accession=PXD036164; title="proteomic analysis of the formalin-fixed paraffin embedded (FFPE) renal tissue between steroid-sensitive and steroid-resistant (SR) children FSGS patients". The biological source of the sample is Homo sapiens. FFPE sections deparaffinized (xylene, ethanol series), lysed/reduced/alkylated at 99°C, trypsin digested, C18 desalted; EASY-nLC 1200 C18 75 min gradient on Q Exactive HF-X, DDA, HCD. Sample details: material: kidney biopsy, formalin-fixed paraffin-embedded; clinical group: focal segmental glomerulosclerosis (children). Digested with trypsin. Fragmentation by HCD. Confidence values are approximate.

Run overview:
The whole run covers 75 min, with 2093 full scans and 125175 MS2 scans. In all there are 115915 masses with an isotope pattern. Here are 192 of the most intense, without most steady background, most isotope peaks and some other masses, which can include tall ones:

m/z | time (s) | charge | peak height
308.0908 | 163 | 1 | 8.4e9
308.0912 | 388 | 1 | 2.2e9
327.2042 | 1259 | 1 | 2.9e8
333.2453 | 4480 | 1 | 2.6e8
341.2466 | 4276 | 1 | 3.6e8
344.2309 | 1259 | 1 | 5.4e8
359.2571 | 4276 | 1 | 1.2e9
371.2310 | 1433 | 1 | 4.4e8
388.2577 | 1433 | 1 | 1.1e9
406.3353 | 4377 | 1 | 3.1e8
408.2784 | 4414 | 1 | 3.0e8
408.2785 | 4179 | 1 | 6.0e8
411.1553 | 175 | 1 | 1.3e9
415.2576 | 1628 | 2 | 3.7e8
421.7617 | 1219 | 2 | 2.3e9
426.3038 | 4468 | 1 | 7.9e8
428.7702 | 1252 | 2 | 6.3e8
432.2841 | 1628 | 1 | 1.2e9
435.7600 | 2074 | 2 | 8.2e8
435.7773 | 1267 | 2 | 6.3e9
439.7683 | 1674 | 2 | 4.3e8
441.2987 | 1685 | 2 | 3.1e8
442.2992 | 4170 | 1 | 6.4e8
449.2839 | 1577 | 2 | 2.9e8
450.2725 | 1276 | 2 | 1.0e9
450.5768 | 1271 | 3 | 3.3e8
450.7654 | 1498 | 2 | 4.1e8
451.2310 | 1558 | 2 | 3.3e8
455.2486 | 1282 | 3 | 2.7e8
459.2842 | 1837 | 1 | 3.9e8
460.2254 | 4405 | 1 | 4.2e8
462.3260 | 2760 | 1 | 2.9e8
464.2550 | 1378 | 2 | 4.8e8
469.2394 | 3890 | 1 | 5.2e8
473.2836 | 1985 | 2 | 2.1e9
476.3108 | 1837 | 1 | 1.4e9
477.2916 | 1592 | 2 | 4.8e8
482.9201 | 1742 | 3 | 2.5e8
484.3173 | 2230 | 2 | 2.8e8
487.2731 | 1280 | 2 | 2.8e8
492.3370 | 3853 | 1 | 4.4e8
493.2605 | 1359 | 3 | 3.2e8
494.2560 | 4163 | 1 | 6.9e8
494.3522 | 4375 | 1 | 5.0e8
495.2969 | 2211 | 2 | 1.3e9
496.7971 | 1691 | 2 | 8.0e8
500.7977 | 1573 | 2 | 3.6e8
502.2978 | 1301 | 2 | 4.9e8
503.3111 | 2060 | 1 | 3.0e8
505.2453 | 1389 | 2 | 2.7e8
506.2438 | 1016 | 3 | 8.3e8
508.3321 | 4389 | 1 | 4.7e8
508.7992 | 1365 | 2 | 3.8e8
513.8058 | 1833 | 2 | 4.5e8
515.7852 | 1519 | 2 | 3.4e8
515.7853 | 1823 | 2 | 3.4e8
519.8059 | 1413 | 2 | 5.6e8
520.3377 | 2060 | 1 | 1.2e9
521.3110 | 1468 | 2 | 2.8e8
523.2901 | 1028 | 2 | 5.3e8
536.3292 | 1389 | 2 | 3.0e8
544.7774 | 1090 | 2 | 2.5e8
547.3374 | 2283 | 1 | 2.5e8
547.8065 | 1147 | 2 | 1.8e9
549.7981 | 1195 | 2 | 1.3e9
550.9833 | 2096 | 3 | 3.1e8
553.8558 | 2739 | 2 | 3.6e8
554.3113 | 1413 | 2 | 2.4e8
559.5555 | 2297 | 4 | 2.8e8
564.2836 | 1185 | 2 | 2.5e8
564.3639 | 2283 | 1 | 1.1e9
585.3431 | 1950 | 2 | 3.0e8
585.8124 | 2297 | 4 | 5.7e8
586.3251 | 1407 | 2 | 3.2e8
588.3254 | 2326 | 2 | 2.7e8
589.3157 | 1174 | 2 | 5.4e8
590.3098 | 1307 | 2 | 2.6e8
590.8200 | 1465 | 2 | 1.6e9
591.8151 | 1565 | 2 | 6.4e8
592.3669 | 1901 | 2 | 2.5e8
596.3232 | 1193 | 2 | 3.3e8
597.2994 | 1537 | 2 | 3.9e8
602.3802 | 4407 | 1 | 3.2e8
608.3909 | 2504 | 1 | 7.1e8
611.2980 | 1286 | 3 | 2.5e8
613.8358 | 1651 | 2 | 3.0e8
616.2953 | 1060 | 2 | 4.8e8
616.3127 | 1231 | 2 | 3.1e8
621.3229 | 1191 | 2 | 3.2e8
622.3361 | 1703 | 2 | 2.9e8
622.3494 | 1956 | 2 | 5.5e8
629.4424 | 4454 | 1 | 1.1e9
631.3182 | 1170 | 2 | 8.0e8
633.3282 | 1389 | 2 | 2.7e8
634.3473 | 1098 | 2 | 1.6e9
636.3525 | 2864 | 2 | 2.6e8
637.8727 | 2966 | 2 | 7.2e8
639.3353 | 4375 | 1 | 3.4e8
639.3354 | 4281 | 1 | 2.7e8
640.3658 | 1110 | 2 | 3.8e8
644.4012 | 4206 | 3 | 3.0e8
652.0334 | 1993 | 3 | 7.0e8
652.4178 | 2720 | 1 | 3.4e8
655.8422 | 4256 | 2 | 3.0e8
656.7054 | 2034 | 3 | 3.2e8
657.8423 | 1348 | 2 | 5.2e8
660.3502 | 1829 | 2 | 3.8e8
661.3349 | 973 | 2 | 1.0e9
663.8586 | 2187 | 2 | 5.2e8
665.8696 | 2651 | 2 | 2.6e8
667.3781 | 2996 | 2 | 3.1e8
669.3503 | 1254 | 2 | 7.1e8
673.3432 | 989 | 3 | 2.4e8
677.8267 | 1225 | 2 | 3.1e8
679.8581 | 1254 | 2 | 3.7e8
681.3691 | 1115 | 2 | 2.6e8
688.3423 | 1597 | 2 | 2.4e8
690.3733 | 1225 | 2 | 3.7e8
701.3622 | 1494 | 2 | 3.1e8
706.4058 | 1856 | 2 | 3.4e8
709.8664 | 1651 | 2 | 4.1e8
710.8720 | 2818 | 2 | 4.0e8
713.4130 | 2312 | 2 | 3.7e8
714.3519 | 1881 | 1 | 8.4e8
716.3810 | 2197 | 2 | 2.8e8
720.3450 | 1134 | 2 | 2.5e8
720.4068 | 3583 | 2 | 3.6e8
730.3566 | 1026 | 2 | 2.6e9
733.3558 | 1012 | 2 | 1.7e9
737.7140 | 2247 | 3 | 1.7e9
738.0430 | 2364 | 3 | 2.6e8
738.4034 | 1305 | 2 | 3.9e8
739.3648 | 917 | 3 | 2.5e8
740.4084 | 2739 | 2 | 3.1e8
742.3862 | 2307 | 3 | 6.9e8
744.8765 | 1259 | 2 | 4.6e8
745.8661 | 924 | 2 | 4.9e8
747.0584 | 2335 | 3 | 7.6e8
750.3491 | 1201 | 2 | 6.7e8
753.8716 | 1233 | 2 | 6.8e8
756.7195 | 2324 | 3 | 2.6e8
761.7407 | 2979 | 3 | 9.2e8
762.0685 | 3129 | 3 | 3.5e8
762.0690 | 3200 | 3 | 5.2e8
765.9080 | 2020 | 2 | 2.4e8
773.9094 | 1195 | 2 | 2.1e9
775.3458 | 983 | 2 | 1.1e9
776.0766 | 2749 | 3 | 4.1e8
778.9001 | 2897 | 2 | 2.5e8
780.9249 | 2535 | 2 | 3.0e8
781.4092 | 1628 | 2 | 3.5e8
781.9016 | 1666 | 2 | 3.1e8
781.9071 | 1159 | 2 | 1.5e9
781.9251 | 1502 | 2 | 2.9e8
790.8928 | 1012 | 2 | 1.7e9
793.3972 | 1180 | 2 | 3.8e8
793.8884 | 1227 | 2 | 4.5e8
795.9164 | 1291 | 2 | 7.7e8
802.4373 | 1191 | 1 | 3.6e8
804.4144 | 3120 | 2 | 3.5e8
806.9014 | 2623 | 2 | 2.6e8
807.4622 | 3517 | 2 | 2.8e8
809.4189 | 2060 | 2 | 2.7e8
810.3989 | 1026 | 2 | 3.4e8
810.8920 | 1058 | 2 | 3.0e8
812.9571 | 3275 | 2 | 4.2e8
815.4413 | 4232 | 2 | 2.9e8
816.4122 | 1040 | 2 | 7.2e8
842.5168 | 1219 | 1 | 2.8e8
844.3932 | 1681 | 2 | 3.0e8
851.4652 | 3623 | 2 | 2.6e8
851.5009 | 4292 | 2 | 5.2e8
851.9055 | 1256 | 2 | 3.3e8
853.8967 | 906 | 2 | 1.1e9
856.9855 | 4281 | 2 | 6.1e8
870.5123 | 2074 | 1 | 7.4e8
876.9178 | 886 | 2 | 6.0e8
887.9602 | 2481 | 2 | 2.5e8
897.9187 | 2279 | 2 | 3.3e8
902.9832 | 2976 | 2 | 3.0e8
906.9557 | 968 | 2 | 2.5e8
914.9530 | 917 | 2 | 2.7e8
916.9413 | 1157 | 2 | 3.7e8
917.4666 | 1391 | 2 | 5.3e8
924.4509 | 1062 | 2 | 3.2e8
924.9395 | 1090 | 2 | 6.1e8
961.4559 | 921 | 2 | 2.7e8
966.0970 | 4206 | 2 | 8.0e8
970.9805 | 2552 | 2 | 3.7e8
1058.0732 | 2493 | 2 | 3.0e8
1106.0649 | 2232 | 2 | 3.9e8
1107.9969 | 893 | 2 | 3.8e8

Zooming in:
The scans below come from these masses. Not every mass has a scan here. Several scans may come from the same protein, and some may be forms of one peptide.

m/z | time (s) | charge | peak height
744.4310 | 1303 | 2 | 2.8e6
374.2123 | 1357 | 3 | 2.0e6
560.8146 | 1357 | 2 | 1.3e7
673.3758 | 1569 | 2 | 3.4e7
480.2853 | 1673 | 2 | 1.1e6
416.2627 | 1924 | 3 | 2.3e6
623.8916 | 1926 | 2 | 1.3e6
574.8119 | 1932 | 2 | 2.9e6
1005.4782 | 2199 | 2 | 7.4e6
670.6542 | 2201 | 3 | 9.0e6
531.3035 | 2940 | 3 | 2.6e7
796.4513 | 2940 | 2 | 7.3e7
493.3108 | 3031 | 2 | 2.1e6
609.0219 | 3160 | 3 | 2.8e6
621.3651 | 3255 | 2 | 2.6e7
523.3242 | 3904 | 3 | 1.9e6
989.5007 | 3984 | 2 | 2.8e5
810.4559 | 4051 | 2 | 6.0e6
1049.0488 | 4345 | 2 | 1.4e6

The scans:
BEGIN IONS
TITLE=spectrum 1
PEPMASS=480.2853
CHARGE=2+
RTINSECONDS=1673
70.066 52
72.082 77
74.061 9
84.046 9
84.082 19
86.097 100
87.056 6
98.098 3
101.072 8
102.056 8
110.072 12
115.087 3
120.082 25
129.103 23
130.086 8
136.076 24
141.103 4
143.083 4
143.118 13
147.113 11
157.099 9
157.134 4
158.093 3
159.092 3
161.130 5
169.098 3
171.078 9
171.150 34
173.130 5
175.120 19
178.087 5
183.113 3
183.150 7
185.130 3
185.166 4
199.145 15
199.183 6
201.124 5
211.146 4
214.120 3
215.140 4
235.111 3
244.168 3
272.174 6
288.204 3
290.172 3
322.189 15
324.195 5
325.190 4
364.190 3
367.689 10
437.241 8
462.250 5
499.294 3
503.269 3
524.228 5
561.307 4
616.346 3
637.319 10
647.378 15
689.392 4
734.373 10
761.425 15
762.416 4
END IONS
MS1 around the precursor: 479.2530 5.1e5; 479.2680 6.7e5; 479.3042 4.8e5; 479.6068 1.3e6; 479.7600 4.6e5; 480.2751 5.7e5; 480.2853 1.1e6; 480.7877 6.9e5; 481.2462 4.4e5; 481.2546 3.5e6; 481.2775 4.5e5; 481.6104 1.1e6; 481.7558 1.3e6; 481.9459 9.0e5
Plausible peptides: {"VVNPLFE[+14.0157]K": "uncertain"}
Peak identities: 147.11 = y1 | 290.17 = y2 | 437.24 = y3 | 647.38 = y5 | 324.20 = y5++ | 761.43 = y6 | 199.15 = b2 | 129.10 = y1-H2O | 130.09 = y1-NH3 | 171.15 = a2 | 183.15 = internal PL-CO | 211.15 = internal PL | 214.12 = internal VN | 325.19 = internal NPL | 70.07 = P immonium | 72.08 = V immonium | 84.08 = K-NH3 immonium | 86.10 = L/I immonium | 87.06 = N immonium | 120.08 = F immonium

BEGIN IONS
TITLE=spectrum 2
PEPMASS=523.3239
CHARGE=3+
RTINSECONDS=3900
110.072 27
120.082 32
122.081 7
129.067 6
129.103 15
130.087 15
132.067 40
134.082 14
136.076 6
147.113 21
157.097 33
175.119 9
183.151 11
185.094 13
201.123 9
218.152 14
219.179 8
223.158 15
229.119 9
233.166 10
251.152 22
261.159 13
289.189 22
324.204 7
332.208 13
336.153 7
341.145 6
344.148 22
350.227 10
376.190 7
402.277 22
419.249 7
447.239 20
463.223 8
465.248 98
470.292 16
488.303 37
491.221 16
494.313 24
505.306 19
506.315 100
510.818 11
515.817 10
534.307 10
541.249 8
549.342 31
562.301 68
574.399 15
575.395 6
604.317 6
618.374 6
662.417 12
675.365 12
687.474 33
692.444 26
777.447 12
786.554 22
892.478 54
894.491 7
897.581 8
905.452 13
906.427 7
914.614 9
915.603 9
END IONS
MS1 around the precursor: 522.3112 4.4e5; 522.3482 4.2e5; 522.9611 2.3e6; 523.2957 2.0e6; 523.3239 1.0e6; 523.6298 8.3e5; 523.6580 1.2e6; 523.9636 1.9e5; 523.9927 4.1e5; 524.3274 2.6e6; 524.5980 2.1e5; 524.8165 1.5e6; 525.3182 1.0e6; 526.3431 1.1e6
Plausible peptides: {"SPGADLLQVLTK[+28.0313]AVK": "outside chance"}
Peak identities: 147.11 = y1 | 574.40 = y5 | 786.55 = y7 | 914.61 = y8 | 692.44 = y13++ | 494.31 = y14+++ | 185.09 = b2 | 129.10 = y1-H2O | 130.09 = y1-NH3 | 897.58 = y8-NH3 | 157.10 = a2

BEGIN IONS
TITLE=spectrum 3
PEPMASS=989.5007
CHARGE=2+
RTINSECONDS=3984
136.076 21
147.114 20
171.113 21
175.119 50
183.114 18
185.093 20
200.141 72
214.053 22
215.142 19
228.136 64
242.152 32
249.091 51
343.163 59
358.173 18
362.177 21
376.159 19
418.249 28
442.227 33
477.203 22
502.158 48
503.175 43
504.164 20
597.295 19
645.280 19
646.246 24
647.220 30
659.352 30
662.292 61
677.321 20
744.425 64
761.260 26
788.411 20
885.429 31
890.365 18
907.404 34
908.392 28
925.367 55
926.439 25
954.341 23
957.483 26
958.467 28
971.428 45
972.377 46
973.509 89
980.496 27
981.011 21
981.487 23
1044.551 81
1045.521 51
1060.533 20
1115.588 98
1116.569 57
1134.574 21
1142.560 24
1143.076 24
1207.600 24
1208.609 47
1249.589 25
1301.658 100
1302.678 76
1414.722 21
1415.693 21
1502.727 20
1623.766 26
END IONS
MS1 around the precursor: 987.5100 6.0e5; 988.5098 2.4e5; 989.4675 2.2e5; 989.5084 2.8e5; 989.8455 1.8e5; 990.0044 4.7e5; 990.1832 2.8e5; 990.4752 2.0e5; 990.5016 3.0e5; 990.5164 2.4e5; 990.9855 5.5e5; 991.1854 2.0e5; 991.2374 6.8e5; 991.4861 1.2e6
Plausible peptides: {"TM[+15.9949]LDSLWAAGQE[+14.0157]LQAWK": "outside chance", "TM[+15.9949]LDSLWAAGQELQAWK[+14.0157]": "outside chance"}
Same sequence; the site is what is uncertain.
Peak identities under the best match: 147.11 = y1 | 973.51 = y8 | 1044.55 = y9 | 1115.59 = y10 | 1301.66 = y11 | 249.09 = b2 | 362.18 = b3 | 477.20 = b4 | 677.32 = b6 | 185.09 = b2-CH4SO | 980.50 = precursor-H2O++

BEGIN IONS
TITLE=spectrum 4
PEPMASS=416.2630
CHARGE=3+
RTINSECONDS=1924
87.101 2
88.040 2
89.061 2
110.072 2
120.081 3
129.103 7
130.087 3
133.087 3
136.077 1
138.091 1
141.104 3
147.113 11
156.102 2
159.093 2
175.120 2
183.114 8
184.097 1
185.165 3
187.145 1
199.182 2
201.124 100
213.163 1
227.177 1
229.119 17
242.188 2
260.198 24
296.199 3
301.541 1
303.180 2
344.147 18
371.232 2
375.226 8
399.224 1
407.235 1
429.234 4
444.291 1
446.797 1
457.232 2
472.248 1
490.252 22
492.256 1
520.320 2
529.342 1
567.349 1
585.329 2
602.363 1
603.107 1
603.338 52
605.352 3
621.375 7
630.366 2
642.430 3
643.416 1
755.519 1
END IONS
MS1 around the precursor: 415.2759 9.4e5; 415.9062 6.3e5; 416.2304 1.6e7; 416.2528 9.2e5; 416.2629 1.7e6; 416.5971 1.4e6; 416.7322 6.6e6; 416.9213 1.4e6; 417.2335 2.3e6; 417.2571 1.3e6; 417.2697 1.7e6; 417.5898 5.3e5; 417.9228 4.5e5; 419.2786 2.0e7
Plausible peptides: {"LGPSHILIIAGR": "probable"}
Peak identities: 175.12 = y1 | 303.18 = y3 | 529.34 = y5 | 642.43 = y6 | 755.52 = y7 | 446.80 = y8++ | 567.35 = y11++ | 492.26 = b5 | 605.35 = b6 | 110.07 = H immonium

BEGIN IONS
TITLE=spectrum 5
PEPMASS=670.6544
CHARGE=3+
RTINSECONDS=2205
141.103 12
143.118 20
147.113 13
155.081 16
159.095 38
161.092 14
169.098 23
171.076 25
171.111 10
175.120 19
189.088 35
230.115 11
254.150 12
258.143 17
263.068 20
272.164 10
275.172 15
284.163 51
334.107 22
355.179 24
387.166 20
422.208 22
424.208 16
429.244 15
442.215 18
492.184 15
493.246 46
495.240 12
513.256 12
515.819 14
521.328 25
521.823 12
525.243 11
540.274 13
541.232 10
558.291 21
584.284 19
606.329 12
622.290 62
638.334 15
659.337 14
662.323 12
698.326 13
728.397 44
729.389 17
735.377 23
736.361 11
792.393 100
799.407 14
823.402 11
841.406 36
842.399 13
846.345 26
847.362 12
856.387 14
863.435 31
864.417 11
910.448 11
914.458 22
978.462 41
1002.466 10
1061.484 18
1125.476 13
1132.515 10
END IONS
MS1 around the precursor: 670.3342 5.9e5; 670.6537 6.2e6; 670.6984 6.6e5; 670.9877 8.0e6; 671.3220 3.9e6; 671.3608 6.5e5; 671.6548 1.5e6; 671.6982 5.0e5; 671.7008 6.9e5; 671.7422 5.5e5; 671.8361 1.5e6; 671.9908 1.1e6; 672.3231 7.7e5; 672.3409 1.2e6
Plausible peptides: {"TSLPAWSAAM[+15.9949]DAGLEAM[+15.9949]QK": "secure"}
Peak identities: 147.11 = y1 | 275.17 = y2 | 422.21 = y3 | 493.25 = y4 | 622.29 = y5 | 735.38 = y6 | 792.39 = y7 | 863.44 = y8 | 978.46 = y9 | 189.09 = b2 | 258.14 = y2-NH3 | 558.29 = y5-CH4SO | 728.40 = y7-CH4SO | 914.46 = y9-CH4SO | 171.08 = b2-H2O | 284.16 = b3-H2O | 638.33 = b6-H2O | 161.09 = a2 | 141.10 = internal PA-CO | 169.10 = internal PA | 230.12 = internal SAA | 334.11 = internal AM[+15.9949]D | 355.18 = internal PAW | 584.28 = internal PAWSAA | 159.10 = W immonium

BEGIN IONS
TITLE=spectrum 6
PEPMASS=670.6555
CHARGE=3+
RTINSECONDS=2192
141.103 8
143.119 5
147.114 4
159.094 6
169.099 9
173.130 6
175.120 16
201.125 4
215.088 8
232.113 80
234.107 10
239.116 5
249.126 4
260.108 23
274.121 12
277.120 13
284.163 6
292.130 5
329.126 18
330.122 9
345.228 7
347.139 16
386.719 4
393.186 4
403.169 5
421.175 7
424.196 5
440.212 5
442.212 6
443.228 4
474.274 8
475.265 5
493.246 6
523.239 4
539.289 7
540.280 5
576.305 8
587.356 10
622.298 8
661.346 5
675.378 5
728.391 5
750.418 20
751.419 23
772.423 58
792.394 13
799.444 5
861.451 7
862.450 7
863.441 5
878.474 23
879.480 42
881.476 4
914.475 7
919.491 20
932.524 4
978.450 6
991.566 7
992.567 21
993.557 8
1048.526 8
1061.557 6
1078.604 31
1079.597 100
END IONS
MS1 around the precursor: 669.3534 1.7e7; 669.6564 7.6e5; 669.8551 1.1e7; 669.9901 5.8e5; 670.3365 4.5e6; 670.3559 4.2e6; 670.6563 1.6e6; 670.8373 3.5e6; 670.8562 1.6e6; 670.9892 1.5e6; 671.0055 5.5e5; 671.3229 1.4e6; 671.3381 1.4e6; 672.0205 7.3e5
The same precursor as scan 5 and at about the same time. The peaks in common include scan 5's y1, y4, y5, y7, y8 and y9.
Plausible peptides: {"TSLPAWSAAM[+15.9949]DAGLEAM[+15.9949]QK": "probable"}
Peak identities: 147.11 = y1 | 493.25 = y4 | 622.30 = y5 | 792.39 = y7 | 863.44 = y8 | 978.45 = y9 | 284.16 = b3-H2O | 159.09 = W immonium
Likely co-fragmented peptide: C[+57.0215]VSIQYLEAVR/2 at m/z 669.35, with 175.12 = y1 | 260.11 = b2 | 345.23 = y3 | 347.14 = b3 | 474.27 = y4 | 587.36 = y5 | 750.42 = y6 | 878.47 = y7 | 991.57 = y8 | 1078.60 = y9

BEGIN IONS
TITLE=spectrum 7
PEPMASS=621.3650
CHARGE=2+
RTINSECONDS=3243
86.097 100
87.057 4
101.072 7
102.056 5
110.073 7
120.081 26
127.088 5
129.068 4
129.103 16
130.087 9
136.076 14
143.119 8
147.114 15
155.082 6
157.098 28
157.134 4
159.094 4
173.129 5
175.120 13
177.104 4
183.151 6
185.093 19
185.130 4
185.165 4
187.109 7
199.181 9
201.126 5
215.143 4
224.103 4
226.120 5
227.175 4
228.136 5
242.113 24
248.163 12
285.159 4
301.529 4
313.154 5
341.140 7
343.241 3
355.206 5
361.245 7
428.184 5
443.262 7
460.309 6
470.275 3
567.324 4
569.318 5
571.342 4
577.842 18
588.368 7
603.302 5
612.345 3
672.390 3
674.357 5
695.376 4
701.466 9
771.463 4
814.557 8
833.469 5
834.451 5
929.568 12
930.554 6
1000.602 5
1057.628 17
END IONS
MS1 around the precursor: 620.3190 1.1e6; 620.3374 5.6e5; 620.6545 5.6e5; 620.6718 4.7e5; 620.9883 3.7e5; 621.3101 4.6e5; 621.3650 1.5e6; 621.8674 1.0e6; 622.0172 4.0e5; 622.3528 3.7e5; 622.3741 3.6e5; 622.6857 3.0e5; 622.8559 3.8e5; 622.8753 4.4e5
Plausible peptides: {"SPGADLLQVLTK": "secure"}
Peak identities: 147.11 = y1 | 248.16 = y2 | 361.25 = y3 | 460.31 = y4 | 588.37 = y5 | 701.47 = y6 | 929.57 = y8 | 1000.60 = y9 | 1057.63 = y10 | 577.84 = y11++ | 185.09 = b2 | 242.11 = b3 | 313.15 = b4 | 428.18 = b5 | 129.10 = y1-H2O | 130.09 = y1-NH3 | 571.34 = y5-NH3 | 224.10 = b3-H2O | 157.10 = a2 | 285.16 = a4 | 612.35 = precursor-H2O++ | 127.09 = internal PG-CO | 155.08 = internal PG | 199.18 = internal LL-CO | 226.12 = internal PGA | 227.18 = internal LL | 228.14 = internal QV | 86.10 = L/I immonium | 101.07 = Q immonium

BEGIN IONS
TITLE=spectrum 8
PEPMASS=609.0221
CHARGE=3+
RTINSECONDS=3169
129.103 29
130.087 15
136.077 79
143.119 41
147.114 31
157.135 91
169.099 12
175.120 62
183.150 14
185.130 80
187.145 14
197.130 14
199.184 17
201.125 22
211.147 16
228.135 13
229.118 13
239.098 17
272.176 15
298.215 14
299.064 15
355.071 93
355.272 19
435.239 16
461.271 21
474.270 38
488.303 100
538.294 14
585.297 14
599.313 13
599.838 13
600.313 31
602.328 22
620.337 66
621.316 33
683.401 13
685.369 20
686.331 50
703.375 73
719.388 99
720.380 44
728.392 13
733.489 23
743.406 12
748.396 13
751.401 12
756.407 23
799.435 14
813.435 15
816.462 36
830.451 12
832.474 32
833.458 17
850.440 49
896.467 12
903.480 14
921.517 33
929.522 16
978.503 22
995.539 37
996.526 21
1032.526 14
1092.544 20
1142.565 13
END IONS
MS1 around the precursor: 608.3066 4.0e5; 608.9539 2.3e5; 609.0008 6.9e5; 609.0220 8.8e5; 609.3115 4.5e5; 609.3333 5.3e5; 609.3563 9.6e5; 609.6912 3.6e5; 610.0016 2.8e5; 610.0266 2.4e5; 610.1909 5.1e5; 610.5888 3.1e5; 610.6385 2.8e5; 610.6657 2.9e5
Plausible peptides: {"LK[+14.0157]VPPAINQFTQALDR": "probable"}
Peak identities: 175.12 = y1 | 474.27 = y4 | 602.33 = y5 | 703.38 = y6 | 850.44 = y7 | 978.50 = y8 | 1092.54 = y9 | 355.27 = b3 | 733.49 = b7 | 488.30 = b9++ | 585.30 = y5-NH3 | 685.37 = y6-H2O

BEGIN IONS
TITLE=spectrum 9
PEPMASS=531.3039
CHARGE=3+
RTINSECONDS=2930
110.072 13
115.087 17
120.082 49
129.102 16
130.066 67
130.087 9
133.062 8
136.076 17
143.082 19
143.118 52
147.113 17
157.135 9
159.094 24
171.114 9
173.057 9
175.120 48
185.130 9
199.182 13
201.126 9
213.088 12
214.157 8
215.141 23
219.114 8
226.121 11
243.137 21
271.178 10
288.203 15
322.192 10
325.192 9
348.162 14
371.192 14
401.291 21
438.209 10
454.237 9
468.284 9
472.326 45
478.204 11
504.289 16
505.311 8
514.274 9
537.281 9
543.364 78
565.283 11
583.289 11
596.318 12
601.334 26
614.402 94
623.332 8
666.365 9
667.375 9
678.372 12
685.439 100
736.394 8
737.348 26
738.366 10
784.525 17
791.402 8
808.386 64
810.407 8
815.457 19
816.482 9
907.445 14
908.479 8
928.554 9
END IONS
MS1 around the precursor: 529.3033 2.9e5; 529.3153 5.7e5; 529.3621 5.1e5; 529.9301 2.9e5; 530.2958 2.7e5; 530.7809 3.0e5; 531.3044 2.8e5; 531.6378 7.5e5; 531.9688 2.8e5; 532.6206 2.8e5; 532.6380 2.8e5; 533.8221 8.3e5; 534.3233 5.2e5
Plausible peptides: {"LEQPDPGAVAAAAILR": "secure"}
Peak identities: 175.12 = y1 | 288.20 = y2 | 401.29 = y3 | 472.33 = y4 | 543.36 = y5 | 614.40 = y6 | 685.44 = y7 | 505.31 = y11++ | 243.14 = b2 | 371.19 = b3 | 737.35 = b7 | 808.39 = b8 | 907.45 = b9 | 271.18 = y2-NH3 | 215.14 = a2 | 115.09 = internal AA-CO | 143.08 = internal AA | 143.12 = internal AV-CO | 157.14 = internal AI-CO | 171.11 = internal AV | 185.13 = internal AI | 213.09 = internal PD | 226.12 = internal QP

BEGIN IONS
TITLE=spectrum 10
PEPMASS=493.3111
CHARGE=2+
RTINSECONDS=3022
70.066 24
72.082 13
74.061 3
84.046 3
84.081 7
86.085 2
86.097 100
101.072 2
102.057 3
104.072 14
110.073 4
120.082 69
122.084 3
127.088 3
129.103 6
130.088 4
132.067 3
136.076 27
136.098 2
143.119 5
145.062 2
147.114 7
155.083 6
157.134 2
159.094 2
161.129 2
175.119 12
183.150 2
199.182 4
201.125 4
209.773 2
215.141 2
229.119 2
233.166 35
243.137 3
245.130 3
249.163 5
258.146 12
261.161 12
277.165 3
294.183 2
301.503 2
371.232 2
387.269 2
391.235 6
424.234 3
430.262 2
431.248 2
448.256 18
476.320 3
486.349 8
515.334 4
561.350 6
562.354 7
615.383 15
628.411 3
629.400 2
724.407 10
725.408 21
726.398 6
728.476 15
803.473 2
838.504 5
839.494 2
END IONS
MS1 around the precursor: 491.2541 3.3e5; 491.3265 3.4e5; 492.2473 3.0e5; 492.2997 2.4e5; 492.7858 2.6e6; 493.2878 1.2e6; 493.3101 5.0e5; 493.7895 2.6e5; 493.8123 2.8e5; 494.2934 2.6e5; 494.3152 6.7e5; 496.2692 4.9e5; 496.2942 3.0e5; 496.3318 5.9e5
Plausible peptides: {"SGLLEVLVR": "favoured"}
Peak identities: 175.12 = y1 | 387.27 = y3 | 486.35 = y4 | 615.38 = y5 | 728.48 = y6 | 145.06 = b2 | 258.15 = b3 | 371.23 = b4 | 72.08 = V immonium | 84.05 = E-H2O immonium | 86.10 = L/I immonium | 102.06 = E immonium

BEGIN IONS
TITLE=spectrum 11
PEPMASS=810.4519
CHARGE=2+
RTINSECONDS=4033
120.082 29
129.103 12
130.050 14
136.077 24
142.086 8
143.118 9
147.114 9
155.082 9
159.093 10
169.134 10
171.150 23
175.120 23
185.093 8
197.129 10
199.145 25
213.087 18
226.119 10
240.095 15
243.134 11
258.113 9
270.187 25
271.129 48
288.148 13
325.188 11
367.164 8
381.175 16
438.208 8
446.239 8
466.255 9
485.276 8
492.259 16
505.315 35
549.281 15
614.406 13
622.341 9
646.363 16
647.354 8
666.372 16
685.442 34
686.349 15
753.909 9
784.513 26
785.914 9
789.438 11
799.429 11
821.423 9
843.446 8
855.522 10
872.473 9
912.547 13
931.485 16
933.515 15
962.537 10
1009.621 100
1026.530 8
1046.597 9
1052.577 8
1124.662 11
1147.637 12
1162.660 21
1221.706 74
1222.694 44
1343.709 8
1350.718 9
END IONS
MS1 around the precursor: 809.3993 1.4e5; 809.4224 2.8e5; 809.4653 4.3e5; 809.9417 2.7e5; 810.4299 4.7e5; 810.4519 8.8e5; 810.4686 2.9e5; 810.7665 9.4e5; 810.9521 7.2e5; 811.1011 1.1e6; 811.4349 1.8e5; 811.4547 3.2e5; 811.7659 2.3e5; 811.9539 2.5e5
Compared with scan 9, the neutral mass is about 28.00 Da heavier. The peaks in common include that scan's y1, y6, y7 and y11++. Shifted by that mass: scan 9's b2 to 271.13.
Plausible peptides: {"[+27.9949]-LEQPDPGAVAAAAILR": "favoured"}
Peak identities: 175.12 = y1 | 614.41 = y6 | 685.44 = y7 | 784.51 = y8 | 912.55 = y10 | 1009.62 = y11 | 505.32 = y11++ | 1124.66 = y12 | 1221.71 = y13 | 142.09 = b1 | 271.13 = b2 | 666.37 = y14-H2O++ | 381.18 = b3-H2O | 243.13 = a2 | 226.12 = internal PGA | 325.19 = internal PGAV | 367.16 = internal PDPG

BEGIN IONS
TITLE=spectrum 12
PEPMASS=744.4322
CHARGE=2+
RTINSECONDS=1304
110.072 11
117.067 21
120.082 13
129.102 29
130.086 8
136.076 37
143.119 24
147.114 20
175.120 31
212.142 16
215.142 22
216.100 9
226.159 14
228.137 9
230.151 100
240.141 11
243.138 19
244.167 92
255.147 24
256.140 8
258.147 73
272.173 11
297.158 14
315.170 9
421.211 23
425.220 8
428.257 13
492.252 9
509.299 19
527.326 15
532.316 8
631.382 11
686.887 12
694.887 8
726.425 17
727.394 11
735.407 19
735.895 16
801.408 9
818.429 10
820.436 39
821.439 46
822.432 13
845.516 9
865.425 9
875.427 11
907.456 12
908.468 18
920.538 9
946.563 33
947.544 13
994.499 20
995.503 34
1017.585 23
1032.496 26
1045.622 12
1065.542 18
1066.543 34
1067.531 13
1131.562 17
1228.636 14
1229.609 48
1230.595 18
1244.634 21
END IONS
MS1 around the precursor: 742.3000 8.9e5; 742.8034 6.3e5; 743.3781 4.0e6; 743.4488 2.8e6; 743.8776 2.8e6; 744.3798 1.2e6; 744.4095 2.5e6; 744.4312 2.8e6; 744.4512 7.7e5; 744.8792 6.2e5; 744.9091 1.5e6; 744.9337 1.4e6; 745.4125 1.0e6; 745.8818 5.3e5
Plausible peptides: {"AGVNTVTTLVENK[+14.0157]K": "outside chance", "AGVNTVTTLVE[+14.0157]NKK": "outside chance"}
Same sequence; the site is what is uncertain.
Peak identities under the best match: 147.11 = y1 | 532.32 = y4 | 631.38 = y5 | 845.52 = y7 | 946.56 = y8 | 228.14 = b3 | 129.10 = y1-H2O | 130.09 = y1-NH3 | 425.22 = b5-H2O

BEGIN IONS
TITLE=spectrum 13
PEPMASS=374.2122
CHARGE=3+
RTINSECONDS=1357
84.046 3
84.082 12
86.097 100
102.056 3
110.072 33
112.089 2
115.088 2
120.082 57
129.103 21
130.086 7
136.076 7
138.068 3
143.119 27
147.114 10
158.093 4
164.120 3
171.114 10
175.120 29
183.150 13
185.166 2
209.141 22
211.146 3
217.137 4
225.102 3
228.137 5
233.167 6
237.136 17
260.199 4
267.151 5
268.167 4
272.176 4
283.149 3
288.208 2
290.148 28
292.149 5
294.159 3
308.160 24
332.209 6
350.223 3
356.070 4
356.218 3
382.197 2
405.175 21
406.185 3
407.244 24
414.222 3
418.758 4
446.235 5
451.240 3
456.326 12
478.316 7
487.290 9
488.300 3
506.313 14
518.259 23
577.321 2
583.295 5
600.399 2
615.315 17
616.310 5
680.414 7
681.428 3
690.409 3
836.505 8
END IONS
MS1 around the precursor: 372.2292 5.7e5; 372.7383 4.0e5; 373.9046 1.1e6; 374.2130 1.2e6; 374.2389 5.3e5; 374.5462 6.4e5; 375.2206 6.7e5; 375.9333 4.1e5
Plausible peptides: {"HVLGVPLDDR": "secure"}
Peak identities: 175.12 = y1 | 290.15 = y2 | 405.18 = y3 | 518.26 = y4 | 615.32 = y5 | 308.16 = y5++ | 237.14 = b2 | 350.22 = b3 | 407.24 = b4 | 506.31 = b5 | 158.09 = y1-NH3 | 332.21 = b3-H2O | 488.30 = b5-H2O | 209.14 = a2 | 478.32 = a5 | 143.12 = internal LG-CO | 171.11 = internal LG | 183.15 = internal PL-CO | 211.15 = internal PL | 86.10 = L/I immonium | 110.07 = H immonium

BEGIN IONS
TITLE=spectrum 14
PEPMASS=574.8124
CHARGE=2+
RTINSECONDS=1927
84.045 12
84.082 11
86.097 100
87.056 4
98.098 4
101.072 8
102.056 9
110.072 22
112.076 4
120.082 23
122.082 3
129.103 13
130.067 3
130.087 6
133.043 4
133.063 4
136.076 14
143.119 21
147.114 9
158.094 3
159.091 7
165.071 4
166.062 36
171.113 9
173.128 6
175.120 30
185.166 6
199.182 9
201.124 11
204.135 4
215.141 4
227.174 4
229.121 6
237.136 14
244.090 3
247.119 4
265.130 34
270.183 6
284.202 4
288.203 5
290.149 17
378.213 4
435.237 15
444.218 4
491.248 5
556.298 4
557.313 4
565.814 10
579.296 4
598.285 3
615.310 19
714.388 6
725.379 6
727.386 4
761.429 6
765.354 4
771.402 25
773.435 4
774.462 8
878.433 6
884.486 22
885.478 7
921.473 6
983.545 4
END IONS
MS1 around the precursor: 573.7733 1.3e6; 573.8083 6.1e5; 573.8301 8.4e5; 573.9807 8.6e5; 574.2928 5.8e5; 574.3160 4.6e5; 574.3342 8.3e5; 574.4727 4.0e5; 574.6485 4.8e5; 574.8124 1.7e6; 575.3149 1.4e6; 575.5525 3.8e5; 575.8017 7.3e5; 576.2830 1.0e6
Compared with scan 13, this peptide measures about 28.00 Da heavier. Recurring here: that scan's y1, y2 and y5. Shifted by that mass: scan 13's b2 to 265.13, b3 to 378.21, b4 to 435.24.
Plausible peptides: {"[+27.9949]-HVLGVPLDDR": "probable"}
Peak identities: 175.12 = y1 | 290.15 = y2 | 615.31 = y5 | 714.39 = y6 | 771.40 = y7 | 884.49 = y8 | 983.55 = y9 | 166.06 = b1 | 265.13 = b2 | 378.21 = b3 | 435.24 = b4 | 158.09 = y1-NH3 | 598.29 = y5-NH3 | 247.12 = b2-H2O | 237.14 = a2 | 143.12 = internal LG-CO | 171.11 = internal LG | 201.12 = internal LD-CO | 229.12 = internal LD | 270.18 = internal VLG | 86.10 = L/I immonium | 110.07 = H immonium

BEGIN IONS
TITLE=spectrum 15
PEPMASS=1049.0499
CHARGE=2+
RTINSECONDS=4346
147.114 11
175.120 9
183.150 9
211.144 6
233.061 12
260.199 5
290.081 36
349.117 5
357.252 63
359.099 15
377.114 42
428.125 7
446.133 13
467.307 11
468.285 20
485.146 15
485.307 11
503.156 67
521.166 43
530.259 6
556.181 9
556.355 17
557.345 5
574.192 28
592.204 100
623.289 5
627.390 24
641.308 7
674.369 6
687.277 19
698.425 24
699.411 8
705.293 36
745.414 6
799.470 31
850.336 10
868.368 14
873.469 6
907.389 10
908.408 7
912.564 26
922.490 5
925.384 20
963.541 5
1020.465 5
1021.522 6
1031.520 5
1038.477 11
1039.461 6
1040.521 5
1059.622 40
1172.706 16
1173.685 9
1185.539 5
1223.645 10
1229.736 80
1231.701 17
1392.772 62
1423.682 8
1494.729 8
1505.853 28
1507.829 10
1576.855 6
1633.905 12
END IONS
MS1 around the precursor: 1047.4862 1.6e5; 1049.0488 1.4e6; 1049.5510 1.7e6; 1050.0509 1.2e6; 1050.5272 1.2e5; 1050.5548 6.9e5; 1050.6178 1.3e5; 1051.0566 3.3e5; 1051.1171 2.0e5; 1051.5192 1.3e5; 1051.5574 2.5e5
Plausible peptides: {"[+27.9949]-M[+15.9949]GGSSGALYGLFLTAAAQPLK": "probable"}
Peak identities: 147.11 = y1 | 260.20 = y2 | 357.25 = y3 | 485.31 = y4 | 556.36 = y5 | 627.39 = y6 | 698.43 = y7 | 799.47 = y8 | 912.56 = y9 | 1059.62 = y10 | 1172.71 = y11 | 1229.74 = y12 | 1392.77 = y13 | 1505.85 = y14 | 1633.91 = y16 | 233.06 = b2 | 290.08 = b3 | 377.11 = b4 | 521.17 = b6 | 592.20 = b7 | 705.29 = b8 | 868.37 = b9 | 925.38 = b10 | 1038.48 = b11 | 1185.54 = b12 | 468.29 = y4-NH3 | 359.10 = b4-H2O | 446.13 = b5-H2O | 503.16 = b6-H2O | 574.19 = b7-H2O | 687.28 = b8-H2O | 850.34 = b9-H2O | 1020.47 = b11-H2O | 349.12 = a4 | 1040.52 = precursor-NH3++ | 183.15 = internal PL-CO | 211.14 = internal PL

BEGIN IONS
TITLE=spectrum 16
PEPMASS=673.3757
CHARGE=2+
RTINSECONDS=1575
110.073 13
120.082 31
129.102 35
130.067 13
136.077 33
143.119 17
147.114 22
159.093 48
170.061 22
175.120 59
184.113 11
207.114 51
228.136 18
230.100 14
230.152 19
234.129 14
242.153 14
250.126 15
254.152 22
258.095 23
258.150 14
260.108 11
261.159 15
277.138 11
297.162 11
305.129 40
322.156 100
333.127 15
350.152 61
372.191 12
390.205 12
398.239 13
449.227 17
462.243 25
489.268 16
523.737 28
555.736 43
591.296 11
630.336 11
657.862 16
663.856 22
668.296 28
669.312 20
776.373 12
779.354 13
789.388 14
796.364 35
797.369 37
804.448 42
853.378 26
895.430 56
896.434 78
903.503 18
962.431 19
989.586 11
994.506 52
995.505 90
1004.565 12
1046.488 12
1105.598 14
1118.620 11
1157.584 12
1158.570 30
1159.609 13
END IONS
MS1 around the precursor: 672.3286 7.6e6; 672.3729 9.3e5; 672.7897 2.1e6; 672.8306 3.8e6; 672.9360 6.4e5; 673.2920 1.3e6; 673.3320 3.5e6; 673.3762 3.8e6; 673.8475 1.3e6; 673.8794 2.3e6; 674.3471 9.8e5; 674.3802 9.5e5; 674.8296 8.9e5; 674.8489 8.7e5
Plausible peptides: {"AGVNTVTTLVENK": "probable"}
Peak identities: 147.11 = y1 | 261.16 = y2 | 390.21 = y3 | 489.27 = y4 | 804.45 = y7 | 903.50 = y8 | 1004.57 = y9 | 1118.62 = y10 | 228.14 = b3 | 129.10 = y1-H2O | 372.19 = y3-H2O

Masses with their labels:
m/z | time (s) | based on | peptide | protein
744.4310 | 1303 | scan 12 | AGVNTVTTLVENK[+14.0157]K (only a guess) | RPL7A, if the peptide is right
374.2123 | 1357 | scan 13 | HVLGVPLDDR | SLC2A2
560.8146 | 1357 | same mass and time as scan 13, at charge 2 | HVLGVPLDDR | SLC2A2
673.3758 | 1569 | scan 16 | AGVNTVTTLVENK | RPL7A
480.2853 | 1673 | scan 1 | VVNPLFE[+14.0157]K (uncertain) | RPL7A, if the peptide is right
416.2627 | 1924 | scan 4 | LGPSHILIIAGR | SLC2A2
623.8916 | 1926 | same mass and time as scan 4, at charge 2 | LGPSHILIIAGR | SLC2A2
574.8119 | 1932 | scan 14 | [+27.9949]-HVLGVPLDDR | SLC2A2
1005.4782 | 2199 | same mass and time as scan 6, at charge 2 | TSLPAWSAAM[+15.9949]DAGLEAM[+15.9949]QK | TKFC
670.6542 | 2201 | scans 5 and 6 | TSLPAWSAAM[+15.9949]DAGLEAM[+15.9949]QK | TKFC
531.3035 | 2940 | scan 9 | LEQPDPGAVAAAAILR | TKFC
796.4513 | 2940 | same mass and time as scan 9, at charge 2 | LEQPDPGAVAAAAILR | TKFC
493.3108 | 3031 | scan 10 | SGLLEVLVR (uncertain) | SNTB1, if the peptide is right
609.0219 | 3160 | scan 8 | LK[+14.0157]VPPAINQFTQALDR | RPL7A
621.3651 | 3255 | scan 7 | SPGADLLQVLTK | TKFC
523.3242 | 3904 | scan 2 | SPGADLLQVLTK[+28.0313]AVK (only a guess) | TKFC, if the peptide is right
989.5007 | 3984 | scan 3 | TM[+15.9949]LDSLWAAGQE[+14.0157]LQAWK (only a guess) | TKFC, if the peptide is right
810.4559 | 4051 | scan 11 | [+27.9949]-LEQPDPGAVAAAAILR (uncertain) | TKFC, if the peptide is right
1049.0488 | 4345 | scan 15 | [+27.9949]-M[+15.9949]GGSSGALYGLFLTAAAQPLK | TKFC

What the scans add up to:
- Scans 4, 13 and 14: 2 peptides of Solute carrier family 2, facilitated glucose transporter member 2 (SLC2A2, P11168). These scans cover residues 44-53 and 147-158 of its 524 residues.
- Scans 5, 6, 7, 9 and 15: 4 peptides of Triokinase/FMN cyclase (TKFC, Q3LXA3). These scans cover residues 443-463, 466-484, 511-522 and 552-567 of its 575 residues. Scans 2, 3 and 11 may belong here too.
- Scans 8 and 16: 2 peptides of Large ribosomal subunit protein eL8 (RPL7A, P62424). These scans cover residues 74-89 and 138-150 of its 266 residues. Scans 1 and 12 may belong here too.